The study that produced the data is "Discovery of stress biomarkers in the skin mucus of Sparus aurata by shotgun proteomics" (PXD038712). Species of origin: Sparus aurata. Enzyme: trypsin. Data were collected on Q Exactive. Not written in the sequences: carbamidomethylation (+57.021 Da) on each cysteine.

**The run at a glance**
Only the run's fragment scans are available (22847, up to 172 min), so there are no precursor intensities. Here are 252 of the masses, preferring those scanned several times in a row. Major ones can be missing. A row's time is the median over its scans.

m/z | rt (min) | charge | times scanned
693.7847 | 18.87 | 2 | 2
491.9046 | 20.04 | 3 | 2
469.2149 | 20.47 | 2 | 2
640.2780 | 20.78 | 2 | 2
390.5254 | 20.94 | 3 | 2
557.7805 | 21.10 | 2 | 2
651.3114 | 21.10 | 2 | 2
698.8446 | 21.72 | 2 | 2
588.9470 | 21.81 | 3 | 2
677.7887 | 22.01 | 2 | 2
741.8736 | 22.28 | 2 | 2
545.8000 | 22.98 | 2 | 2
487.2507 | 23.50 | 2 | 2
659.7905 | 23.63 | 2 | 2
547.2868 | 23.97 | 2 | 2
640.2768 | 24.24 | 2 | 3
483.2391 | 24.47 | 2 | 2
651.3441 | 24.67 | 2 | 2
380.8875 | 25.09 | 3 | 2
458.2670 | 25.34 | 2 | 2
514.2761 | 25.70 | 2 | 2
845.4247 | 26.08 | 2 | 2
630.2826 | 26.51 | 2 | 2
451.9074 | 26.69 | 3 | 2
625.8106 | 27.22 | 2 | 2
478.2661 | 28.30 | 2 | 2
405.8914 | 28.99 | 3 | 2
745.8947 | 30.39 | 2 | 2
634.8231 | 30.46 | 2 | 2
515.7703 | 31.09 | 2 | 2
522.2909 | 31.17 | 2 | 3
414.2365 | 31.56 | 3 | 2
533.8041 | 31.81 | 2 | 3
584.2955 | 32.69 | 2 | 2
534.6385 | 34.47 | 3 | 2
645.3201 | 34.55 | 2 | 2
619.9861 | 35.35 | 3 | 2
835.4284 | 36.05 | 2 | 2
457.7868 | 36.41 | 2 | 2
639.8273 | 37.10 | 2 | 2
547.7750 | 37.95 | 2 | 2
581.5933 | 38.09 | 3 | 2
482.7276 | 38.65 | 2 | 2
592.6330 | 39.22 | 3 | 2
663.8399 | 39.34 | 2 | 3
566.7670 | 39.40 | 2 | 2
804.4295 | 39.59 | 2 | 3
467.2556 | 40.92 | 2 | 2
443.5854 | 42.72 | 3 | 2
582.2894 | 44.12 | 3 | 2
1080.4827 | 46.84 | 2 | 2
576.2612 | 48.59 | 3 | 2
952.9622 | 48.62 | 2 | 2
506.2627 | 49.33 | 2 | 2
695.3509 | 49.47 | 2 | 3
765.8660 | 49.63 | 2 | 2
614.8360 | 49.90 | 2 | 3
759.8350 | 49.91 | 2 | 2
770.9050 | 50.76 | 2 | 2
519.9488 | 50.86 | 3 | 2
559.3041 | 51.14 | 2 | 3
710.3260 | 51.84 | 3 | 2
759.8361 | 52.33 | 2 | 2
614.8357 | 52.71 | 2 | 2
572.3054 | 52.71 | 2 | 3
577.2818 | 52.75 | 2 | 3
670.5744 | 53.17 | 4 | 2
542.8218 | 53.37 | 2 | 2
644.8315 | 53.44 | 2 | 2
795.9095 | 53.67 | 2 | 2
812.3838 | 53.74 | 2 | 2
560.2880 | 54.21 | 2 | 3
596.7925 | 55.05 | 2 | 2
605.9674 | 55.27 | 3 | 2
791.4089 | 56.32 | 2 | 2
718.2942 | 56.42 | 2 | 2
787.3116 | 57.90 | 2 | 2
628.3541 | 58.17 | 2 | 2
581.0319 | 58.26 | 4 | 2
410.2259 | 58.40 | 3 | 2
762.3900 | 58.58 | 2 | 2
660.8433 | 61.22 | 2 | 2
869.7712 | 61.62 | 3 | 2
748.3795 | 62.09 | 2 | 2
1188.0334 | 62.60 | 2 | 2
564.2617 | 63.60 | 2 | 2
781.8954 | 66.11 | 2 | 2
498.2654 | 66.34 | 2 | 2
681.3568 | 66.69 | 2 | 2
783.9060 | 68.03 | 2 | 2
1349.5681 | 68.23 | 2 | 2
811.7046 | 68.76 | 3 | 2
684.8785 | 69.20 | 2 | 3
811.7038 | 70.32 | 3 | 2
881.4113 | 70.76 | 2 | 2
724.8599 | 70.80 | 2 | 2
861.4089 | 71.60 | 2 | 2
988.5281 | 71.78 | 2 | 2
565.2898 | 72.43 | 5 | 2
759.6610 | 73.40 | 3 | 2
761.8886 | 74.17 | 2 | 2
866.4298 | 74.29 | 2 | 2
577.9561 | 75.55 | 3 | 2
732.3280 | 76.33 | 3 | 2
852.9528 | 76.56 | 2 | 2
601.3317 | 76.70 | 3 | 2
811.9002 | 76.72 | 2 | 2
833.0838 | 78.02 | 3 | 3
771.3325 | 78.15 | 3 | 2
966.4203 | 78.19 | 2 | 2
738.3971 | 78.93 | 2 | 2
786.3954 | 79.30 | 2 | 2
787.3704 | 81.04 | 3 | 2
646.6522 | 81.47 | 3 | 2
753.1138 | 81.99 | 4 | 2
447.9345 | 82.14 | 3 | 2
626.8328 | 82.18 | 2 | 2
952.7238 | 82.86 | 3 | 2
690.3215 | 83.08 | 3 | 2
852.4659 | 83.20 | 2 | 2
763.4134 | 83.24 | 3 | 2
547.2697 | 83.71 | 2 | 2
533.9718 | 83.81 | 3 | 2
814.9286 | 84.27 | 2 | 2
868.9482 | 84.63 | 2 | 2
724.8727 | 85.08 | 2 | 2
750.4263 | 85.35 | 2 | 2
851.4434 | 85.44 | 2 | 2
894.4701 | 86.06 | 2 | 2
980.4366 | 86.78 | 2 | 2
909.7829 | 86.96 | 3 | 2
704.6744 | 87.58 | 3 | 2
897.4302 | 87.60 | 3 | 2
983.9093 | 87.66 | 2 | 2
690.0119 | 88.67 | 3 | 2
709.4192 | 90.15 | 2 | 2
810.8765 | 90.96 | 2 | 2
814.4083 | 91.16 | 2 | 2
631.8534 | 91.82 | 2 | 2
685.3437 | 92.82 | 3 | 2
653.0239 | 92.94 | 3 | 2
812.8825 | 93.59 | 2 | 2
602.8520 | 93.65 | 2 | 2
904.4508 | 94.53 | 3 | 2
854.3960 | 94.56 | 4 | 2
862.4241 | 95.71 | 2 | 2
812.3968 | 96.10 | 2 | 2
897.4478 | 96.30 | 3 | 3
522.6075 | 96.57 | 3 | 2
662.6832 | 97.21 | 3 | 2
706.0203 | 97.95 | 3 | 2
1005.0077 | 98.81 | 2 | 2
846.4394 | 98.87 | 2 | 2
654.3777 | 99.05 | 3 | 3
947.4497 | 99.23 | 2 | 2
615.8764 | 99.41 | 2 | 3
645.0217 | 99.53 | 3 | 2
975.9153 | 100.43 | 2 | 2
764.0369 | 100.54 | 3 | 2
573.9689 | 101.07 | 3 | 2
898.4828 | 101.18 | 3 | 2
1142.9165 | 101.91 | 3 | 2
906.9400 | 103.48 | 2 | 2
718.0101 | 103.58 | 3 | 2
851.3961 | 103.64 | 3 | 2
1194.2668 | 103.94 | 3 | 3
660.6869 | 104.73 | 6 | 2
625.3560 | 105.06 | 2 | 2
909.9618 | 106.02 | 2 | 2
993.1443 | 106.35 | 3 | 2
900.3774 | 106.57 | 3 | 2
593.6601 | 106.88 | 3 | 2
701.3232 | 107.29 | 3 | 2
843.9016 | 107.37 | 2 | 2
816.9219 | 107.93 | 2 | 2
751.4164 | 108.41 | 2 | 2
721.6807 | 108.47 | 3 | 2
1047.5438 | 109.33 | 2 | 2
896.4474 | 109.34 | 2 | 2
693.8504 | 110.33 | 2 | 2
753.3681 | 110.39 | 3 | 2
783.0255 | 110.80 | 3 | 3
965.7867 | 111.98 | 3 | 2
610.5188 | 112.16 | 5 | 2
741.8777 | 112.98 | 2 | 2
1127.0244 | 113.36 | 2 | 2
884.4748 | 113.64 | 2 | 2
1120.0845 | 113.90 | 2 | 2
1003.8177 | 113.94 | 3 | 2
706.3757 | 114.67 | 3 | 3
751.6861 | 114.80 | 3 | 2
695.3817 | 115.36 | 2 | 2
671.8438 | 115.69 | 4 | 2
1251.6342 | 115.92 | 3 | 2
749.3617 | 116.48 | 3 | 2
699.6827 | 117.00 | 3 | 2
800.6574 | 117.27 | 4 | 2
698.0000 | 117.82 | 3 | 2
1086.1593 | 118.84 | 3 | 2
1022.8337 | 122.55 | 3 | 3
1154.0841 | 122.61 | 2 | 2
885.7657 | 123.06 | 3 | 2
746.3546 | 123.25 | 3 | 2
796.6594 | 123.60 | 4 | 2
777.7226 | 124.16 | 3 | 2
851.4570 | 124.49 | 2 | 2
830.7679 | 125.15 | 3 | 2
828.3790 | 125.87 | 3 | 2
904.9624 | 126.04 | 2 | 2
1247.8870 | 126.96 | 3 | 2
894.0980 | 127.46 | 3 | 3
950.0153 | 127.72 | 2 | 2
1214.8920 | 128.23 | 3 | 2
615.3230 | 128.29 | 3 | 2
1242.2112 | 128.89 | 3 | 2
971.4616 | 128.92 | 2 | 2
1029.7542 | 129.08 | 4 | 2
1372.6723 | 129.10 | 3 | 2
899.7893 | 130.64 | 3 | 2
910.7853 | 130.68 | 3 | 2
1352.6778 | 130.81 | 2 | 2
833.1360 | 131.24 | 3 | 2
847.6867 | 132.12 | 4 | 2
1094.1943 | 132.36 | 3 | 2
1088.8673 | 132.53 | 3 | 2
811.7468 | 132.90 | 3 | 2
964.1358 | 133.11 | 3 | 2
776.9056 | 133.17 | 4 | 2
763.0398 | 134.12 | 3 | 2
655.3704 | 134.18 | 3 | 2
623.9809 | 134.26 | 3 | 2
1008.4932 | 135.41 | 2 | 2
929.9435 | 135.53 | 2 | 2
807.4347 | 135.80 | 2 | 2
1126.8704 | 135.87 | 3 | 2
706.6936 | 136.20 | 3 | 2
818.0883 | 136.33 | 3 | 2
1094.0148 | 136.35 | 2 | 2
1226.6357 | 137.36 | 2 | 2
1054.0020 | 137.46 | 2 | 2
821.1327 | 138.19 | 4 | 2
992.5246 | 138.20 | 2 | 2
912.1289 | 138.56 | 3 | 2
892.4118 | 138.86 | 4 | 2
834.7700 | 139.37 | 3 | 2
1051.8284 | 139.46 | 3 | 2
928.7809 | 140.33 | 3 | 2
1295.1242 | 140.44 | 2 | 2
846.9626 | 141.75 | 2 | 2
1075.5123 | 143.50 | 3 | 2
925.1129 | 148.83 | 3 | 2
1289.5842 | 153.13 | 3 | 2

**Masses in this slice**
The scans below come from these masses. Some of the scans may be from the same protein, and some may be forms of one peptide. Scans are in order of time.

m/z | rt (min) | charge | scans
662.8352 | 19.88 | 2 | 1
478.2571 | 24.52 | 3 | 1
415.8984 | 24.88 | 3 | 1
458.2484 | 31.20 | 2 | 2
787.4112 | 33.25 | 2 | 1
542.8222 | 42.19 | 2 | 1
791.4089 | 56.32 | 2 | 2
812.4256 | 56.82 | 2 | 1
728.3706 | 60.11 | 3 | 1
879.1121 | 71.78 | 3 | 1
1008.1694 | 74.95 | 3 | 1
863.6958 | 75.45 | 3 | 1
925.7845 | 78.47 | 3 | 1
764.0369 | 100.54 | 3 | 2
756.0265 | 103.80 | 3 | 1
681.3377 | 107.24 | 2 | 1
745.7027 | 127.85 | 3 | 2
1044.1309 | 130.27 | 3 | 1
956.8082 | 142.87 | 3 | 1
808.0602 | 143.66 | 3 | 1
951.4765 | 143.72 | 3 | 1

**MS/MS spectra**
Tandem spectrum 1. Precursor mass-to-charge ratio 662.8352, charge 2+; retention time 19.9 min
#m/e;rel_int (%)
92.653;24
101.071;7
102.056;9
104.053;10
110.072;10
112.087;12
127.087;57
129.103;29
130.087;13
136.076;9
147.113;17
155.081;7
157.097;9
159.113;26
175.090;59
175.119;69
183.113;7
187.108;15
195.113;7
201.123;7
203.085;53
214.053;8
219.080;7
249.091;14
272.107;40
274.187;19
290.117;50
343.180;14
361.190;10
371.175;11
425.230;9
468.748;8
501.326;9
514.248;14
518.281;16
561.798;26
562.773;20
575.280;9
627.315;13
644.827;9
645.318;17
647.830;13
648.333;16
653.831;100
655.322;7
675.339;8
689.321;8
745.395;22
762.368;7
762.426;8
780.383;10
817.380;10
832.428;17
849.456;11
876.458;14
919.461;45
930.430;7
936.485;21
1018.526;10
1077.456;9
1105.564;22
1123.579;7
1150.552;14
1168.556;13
Annotated peaks:
175.119  y1
501.326  y4
762.426  y7
849.456  y8
425.230  y8^2
936.485  y9
468.748  y9^2
518.281  y10^2
561.798  y11^2
627.315  y12^2
203.085  b2
290.117  b3
1150.552  b12
745.395  y7-17
832.428  y8-17
919.461  y9-17
1018.526  y10-17
1105.564  y11-17
272.107  b3-18
371.175  b4-18
175.090  a2
653.831  precursor-18^2
159.113  internal SV-28
187.108  internal SV
219.080  internal MS
104.053  M immonium
112.087  R-17 immonium
Rank 1: AMSVSSSSSGIRR
Match probability: 99%

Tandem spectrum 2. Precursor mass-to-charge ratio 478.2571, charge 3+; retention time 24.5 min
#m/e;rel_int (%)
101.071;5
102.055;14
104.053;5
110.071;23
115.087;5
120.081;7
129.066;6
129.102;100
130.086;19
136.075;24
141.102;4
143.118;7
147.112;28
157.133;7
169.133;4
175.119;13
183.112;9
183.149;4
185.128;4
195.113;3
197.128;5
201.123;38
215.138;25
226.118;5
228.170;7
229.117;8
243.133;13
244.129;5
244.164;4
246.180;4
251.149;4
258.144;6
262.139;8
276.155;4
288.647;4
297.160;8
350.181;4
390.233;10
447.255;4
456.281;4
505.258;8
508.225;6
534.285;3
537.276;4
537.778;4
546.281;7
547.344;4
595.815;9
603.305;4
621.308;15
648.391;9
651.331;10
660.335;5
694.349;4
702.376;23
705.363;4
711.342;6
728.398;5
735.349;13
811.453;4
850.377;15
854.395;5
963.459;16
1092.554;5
Annotated peaks:
147.112  y1
262.139  y2
390.233  y3
505.258  y4
735.349  y6
850.377  y7
963.459  y8
546.281  y9^2
595.815  y10^2
660.335  y11^2
243.133  b2
129.102  y1-18
130.086  y1-17
244.129  y2-18
537.276  y9-18^2
651.331  y11-18^2
215.138  a2
456.281  internal VKLD
102.055  E immonium
537.778  y9-18^2 iso1
Rank 1: LEVKLDTEDKDK
Match probability: 99%

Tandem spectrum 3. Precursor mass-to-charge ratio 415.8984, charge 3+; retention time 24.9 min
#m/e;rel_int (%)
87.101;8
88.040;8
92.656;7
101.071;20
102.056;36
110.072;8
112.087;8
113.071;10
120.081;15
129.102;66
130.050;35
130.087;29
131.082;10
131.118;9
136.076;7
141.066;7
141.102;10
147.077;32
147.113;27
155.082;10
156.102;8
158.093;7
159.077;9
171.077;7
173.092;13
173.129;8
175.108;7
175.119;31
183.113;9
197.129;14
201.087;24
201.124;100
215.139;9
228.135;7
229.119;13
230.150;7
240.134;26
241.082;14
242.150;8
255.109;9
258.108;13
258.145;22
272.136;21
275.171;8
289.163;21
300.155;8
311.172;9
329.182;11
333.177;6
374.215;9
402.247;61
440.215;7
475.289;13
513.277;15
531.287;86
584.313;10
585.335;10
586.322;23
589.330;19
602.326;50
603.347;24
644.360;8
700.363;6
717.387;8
Annotated peaks:
175.119  y1
289.163  y2
402.247  y3
602.326  y5
644.360  b6
158.093  y1-17
272.136  y2-17
513.277  y4-18
584.313  y5-18
175.108  a2
311.172  internal KAE-18
329.182  internal KAE
102.056  E immonium
112.087  R-17 immonium
Rank 1: TTKAEIAELNR
Match probability: 99%

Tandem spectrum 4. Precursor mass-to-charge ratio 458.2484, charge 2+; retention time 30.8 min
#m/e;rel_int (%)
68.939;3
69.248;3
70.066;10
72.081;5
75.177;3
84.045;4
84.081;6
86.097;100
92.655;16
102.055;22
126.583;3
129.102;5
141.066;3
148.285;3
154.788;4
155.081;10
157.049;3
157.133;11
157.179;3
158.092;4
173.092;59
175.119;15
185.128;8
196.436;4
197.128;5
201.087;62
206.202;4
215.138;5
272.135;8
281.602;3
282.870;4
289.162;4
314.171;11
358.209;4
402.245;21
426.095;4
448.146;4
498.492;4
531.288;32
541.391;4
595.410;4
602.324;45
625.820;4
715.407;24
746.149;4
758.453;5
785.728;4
Relative to scan 3, the neutral mass is about 330.19 Da lighter. The peaks in common include that scan's y1, y2, y3 and y5. Moved by the same mass: scan 3's b6 to 314.171 (b3 here).
Annotated peaks:
175.119  y1
289.162  y2
402.245  y3
531.288  y4
602.324  y5
715.407  y6
358.209  y6^2
201.087  b2
314.171  b3
158.092  y1-17
272.135  y2-17
173.092  a2
157.133  internal IA-28
185.128  internal IA
84.045  E-18 immonium
86.097  L/I immonium
102.055  E immonium
Rank 1: AEIAELNR
Match probability: 99%

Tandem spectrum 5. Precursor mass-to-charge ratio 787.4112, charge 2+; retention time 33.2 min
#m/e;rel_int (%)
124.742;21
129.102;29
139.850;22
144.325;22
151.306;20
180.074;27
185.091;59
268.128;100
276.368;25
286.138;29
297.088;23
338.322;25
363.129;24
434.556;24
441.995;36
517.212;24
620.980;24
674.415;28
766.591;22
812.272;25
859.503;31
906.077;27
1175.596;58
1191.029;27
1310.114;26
Annotated peaks:
674.415  y6
859.503  y8
1175.596  y11
185.091  b2
286.138  b3
129.102  y1-18
268.128  b3-18
Rank 1: (ac)-AATIDNSNAVQATKK
Match probability: 90%

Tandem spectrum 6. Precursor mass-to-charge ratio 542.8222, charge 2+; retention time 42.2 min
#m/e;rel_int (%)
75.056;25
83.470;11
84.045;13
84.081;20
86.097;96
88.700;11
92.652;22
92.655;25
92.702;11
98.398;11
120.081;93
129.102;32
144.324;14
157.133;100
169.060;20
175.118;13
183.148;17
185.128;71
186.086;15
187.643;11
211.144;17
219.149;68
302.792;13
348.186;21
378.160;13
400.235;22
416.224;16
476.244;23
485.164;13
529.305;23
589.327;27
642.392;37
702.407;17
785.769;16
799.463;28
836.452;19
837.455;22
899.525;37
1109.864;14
Annotated peaks:
348.186  y3
476.244  y4
589.327  y5
702.407  y6
799.463  y7
400.235  y7^2
185.128  b2
129.102  y1-18
157.133  a2
84.045  Q-17 immonium
84.081  K-17 immonium
86.097  L/I immonium
Rank 1: AITPLIQSNK
Match probability: 99%

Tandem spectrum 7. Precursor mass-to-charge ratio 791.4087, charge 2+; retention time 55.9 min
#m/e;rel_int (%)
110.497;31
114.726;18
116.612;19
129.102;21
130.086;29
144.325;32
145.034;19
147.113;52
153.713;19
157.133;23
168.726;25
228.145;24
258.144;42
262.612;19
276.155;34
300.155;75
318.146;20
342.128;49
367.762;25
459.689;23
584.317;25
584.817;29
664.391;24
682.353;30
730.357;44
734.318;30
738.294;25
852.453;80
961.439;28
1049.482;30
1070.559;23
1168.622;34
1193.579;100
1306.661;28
Annotated peaks:
147.113  y1
276.155  y2
730.357  y6
228.145  b2
682.353  b6
852.453  b8
1193.579  b11
1306.661  b12
129.102  y1-18
130.086  y1-17
258.144  y2-18
342.128  internal PED
Rank 1: ARPLEDGLPEDIEK
Match probability: 90%

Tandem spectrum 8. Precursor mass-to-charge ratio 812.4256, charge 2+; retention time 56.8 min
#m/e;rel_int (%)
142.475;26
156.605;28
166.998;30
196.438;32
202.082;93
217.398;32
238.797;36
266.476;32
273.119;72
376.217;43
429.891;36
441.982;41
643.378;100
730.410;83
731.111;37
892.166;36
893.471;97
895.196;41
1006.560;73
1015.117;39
Annotated peaks:
376.217  y3
643.378  y6
730.410  y7
893.471  y8
1006.560  y9
202.082  b2
273.119  b3
Rank 1: NSASSGILYSPAVQTK at M+1
Match probability: 90%

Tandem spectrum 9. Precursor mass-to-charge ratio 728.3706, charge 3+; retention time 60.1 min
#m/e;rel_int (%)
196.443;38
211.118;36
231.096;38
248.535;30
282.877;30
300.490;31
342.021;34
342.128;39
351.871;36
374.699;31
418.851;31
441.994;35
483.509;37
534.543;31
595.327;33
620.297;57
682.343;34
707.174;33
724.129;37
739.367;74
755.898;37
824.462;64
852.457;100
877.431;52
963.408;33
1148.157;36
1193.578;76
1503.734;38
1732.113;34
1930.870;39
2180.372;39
Against scan 7, the neutral mass is about 601.29 Da heavier. The peaks in common include scan 7's b6, b8 and b11. Moved by the same mass: scan 7's y2 to 877.431 (y8 here).
Annotated peaks:
620.297  y6
374.699  y7^2
877.431  y8
682.343  b6
739.367  b7
852.457  b8
1193.578  b11
211.118  b2-17
824.462  a8
342.128  internal PED
Rank 1: ARPLEDGLPEDIEKGDVSSR
Match probability: 90%

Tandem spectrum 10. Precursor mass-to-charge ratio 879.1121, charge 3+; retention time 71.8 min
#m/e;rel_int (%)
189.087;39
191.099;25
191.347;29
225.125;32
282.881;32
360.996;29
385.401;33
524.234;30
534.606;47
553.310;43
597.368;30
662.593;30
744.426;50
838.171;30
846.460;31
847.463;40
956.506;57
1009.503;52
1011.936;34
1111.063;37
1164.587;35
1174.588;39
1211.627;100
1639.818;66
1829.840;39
Annotated peaks:
744.426  y6
956.506  y8
1211.627  y11
1639.818  y15
1174.588  y22^2
189.087  b2
1009.503  y19-18^2
Rank 1: TSVQALASTHPETTPGTPDLQENLK
Match probability: 90%

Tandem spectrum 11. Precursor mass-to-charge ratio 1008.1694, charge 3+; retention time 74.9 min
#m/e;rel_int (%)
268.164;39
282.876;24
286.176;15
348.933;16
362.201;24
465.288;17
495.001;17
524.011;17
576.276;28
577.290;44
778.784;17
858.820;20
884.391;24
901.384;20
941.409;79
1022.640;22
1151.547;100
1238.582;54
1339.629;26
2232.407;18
Annotated peaks:
362.201  y3
577.290  y5
884.391  y7
941.409  y8
1151.547  y10
576.276  y10^2
1238.582  y11
1339.629  y12
286.176  b3
268.164  b3-18
Rank 1: ITALAKPVNRSN(deam)SVDDTSPIGCFSQQSK at M+1
Match probability: 45%
Other contenders: ITALAKPVN(deam)RSNSVDDTSPIGCFSQQSK at M+1, 40%

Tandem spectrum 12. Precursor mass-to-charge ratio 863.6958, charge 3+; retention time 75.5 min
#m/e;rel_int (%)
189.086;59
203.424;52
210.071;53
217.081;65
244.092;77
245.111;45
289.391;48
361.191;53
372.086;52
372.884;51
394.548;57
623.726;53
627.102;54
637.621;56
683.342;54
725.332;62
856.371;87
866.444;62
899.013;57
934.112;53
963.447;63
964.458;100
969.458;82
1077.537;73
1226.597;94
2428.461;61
Annotated peaks:
725.332  y5
856.371  y6
969.458  y7
1226.597  y10
217.081  b2
189.086  a2
Rank 1: SEQDQEESEGEDSAVIMDRFCK
Match probability: 60%

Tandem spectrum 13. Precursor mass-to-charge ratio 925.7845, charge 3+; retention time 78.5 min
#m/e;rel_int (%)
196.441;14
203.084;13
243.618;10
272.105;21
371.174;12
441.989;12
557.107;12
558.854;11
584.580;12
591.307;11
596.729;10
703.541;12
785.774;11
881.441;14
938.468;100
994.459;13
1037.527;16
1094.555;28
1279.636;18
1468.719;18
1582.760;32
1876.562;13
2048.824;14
Annotated peaks:
881.441  y8
938.468  y9
1037.527  y10
1094.555  y11
1279.636  y14
203.084  b2
272.105  b3-18
371.174  b4-18
Rank 1: AMSVSSSSSGIRRSTGGAGVGGSSFSIQR at M+2
Match probability: 90%

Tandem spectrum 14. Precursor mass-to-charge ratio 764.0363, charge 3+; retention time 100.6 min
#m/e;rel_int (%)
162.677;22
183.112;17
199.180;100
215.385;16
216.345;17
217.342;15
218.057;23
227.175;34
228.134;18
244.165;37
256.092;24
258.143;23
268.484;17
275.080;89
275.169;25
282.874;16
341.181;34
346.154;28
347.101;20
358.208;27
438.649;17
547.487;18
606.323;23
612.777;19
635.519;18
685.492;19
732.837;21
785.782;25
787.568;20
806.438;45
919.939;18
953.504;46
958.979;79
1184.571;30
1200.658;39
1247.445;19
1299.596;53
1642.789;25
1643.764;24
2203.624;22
Annotated peaks:
275.169  y2
958.979  y17^2
218.057  b2
275.080  b3
258.143  y2-17
Rank 1: CGGVEEAVNLLRDTDSAEVQK
Match probability: 60%
Probably co-isolated: IIDCAFTVTFNPK/2 at m/z 763.39, with b2 227.175, y2 244.165, y3 358.208, y5 606.323, y7 806.438, y8 953.504, y10 1184.571, y11 1299.596

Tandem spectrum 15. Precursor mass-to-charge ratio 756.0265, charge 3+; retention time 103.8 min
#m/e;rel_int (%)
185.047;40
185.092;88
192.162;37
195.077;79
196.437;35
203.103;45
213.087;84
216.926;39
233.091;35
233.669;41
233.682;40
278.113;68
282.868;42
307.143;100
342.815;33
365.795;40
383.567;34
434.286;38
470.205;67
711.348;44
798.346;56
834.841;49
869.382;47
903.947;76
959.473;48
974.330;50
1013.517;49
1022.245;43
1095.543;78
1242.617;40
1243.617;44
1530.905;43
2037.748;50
Annotated peaks:
307.143  y2
470.205  y3
798.346  y6
869.382  y7
1095.543  y9
1242.617  y10
213.087  b2-18
203.103  a2
711.348  internal PLDTHF
1243.617  y10 iso1
Rank 1: ETTEPLDTHFLLADNVYCK
Match probability: 90%

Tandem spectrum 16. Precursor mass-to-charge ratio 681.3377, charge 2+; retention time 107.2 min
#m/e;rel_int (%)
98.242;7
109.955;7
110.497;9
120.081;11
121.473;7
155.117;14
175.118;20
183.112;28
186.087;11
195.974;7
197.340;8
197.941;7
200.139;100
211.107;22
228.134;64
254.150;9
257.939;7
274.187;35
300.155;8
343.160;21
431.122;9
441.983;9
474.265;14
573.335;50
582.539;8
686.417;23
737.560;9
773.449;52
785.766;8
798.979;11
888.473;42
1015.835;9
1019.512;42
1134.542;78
Annotated peaks:
175.118  y1
274.187  y2
474.265  y4
573.335  y5
686.417  y6
773.449  y7
888.473  y8
1019.512  y9
1134.542  y10
228.134  b2
343.160  b3
211.107  b2-17
200.139  a2
300.155  internal VAE
Rank 1: NLDMDSIVAEVR
Match probability: 99%

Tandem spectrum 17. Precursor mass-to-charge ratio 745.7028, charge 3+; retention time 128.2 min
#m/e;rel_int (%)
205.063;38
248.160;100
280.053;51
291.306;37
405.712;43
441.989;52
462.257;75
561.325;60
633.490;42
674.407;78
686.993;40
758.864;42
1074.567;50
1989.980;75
Annotated peaks:
248.160  y2
462.257  y4
561.325  y5
674.407  y6
Rank 1: KIWCFGPDGTGPNMLVDVTK
Match probability: 60%

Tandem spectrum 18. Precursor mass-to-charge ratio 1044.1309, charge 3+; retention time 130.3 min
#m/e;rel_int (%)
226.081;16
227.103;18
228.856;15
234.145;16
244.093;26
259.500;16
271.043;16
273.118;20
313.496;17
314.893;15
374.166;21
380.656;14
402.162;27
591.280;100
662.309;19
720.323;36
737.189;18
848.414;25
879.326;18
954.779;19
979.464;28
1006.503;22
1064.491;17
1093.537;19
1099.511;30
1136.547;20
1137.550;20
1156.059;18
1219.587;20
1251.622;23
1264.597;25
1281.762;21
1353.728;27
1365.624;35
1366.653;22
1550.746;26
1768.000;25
Annotated peaks:
234.145  y2
591.280  y5
720.323  y6
848.414  y7
979.464  y8
1550.746  y13
1099.511  y19^2
1156.059  y20^2
273.118  b3
402.162  b4
374.166  a4
Rank 1: TGNESDDTLAMACLTANCLLMKEPEMSK
Match probability: 90%

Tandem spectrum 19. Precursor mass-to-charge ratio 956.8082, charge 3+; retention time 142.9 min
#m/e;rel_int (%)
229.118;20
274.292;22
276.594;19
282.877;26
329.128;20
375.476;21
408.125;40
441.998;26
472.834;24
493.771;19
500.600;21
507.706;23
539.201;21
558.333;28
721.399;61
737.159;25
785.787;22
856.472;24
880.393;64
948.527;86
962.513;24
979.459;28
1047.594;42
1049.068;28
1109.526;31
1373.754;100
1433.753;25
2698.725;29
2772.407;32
Annotated peaks:
558.333  y5
721.399  y6
948.527  y9
1047.594  y10
1373.754  y14
408.125  b3
880.393  b7
979.459  b8
229.118  internal VE
329.128  internal CPA
Rank 1: M(ox)MEPVYLVEVQCPASAVGGIYGVLNR
Match probability: 50%
Other contenders: MM(ox)EPVYLVEVQCPASAVGGIYGVLNR, 40%
Positional isomers that this scan does not fully resolve.

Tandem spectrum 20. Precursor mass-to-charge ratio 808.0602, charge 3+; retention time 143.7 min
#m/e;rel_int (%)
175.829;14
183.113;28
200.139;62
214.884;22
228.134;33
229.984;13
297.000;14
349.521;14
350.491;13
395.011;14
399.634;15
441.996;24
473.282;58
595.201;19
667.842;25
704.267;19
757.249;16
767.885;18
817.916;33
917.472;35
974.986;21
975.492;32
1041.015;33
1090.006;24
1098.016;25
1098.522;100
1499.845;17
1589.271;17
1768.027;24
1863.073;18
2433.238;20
Annotated peaks:
473.282  y4
667.842  y11^2
767.885  y13^2
917.472  y16^2
974.986  y17^2
1098.016  y19^2
228.134  b2
200.139  a2
975.492  y17^2 iso1
Rank 1: NLDMDSIVAEVRAQYEDIANR
Match probability: 90%

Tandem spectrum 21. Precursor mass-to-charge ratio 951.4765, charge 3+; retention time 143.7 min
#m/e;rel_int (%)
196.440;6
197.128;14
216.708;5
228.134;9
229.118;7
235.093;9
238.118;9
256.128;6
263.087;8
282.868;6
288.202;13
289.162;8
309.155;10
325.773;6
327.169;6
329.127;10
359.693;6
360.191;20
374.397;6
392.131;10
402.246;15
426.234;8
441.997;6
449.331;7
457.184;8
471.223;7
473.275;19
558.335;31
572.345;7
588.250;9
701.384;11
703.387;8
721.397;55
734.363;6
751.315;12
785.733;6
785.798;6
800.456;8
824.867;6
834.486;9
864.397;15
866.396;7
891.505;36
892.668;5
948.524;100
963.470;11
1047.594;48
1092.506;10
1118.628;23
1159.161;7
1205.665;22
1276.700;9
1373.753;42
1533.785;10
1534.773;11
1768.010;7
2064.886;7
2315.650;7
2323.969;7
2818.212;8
Annotated peaks:
289.162  y2
402.246  y3
558.335  y5
721.397  y6
834.486  y7
891.505  y8
948.524  y9
1047.594  y10
1118.628  y11
1205.665  y12
1276.700  y13
1373.753  y14
1533.785  y15
263.087  b2
392.131  b3
588.250  b5
751.315  b6
864.397  b7
963.470  b8
1092.506  b9
235.093  a2
197.128  internal PV
228.134  internal VQ
229.118  internal VE
238.118  internal PAS-18
256.128  internal PAS
327.169  internal PASA
329.127  internal CPA
360.191  internal PVY
426.234  internal PASAV
457.184  internal QCPA
473.275  internal PVYL
572.345  internal PVYLV
701.384  internal PVYLVE
Rank 1: MMEPVYLVEVQCPASAVGGIYGVLNR
Match probability: 99%

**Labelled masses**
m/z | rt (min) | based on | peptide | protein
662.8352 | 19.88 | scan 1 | AMSVSSSSSGIRR | Keratin 4 (A0A671XAX9) (or a close relative)
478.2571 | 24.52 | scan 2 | LEVKLDTEDKDK | EEF2
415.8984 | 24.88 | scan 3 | TTKAEIAELNR | Keratin 4 (A0A671XAX9) (or a close relative)
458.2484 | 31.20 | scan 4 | AEIAELNR | Keratin 4 (A0A671XAX9) (or a close relative)
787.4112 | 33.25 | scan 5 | (ac)-AATIDNSNAVQATKK | VBP1
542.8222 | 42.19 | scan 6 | AITPLIQSNK | PKP1
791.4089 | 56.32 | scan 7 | ARPLEDGLPEDIEK | EEF2
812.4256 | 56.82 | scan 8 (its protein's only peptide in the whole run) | NSASSGILYSPAVQTK at M+1 | EXOC7 (rests on one peptide)
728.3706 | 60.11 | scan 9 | ARPLEDGLPEDIEKGDVSSR | EEF2
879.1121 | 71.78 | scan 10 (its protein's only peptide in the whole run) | TSVQALASTHPETTPGTPDLQENLK | utrn (rests on one peptide)
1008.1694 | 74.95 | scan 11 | ITALAKPVNRSN(deam)SVDDTSPIGCFSQQSK at M+1 (uncertain) | PKP1
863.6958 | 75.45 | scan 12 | SEQDQEESEGEDSAVIMDRFCK (uncertain) | EIF3C, if the peptide is right
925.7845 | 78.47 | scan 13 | AMSVSSSSSGIRRSTGGAGVGGSSFSIQR at M+2 | Keratin 4 (A0A671XAX9) (or a close relative)
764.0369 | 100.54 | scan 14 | CGGVEEAVNLLRDTDSAEVQK (uncertain) | PKP1, if the peptide is right
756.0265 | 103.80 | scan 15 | ETTEPLDTHFLLADNVYCK | VBP1
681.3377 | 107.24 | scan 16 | NLDMDSIVAEVR | Keratin 4 (A0A671XAX9) (or a close relative)
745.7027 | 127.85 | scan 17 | KIWCFGPDGTGPNMLVDVTK (uncertain) | EEF2, if the peptide is right
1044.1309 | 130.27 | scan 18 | TGNESDDTLAMACLTANCLLMKEPEMSK | PKP1
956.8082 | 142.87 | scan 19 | M(ox)MEPVYLVEVQCPASAVGGIYGVLNR (site uncertain) | EEF2
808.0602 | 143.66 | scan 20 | NLDMDSIVAEVRAQYEDIANR | Keratin 4 (A0A671XAX9) (or a close relative)
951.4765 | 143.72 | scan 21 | MMEPVYLVEVQCPASAVGGIYGVLNR | EEF2

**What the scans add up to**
- Scans 1, 3, 4, 13, 16 and 20: 6 peptides of Keratin 4 (LOC115583917, A0A671XAX9). These scans cover residues 8-36, 274-294 and 323-333 of its 484 residues.
- Scans 2, 7, 9, 19 and 21: 4 peptides of Elongation factor 2 (EEF2, A0A671UK57). These scans cover residues 321-332, 608-627 and 742-767 of its 860 residues. Scan 17 may belong here too.
- Scans 5 and 15: 2 peptides of Prefoldin subunit 3 (VBP1, A0A671VWW1). These scans cover residues 2-16 and 92-110 of its 195 residues.
- Scans 6, 11 and 18: 3 peptides of Plakophilin 1b (PKP1, A0A671YUV4). These scans cover residues 499-526, 606-615 and 657-684 of its 754 residues. Scan 14 may belong here too.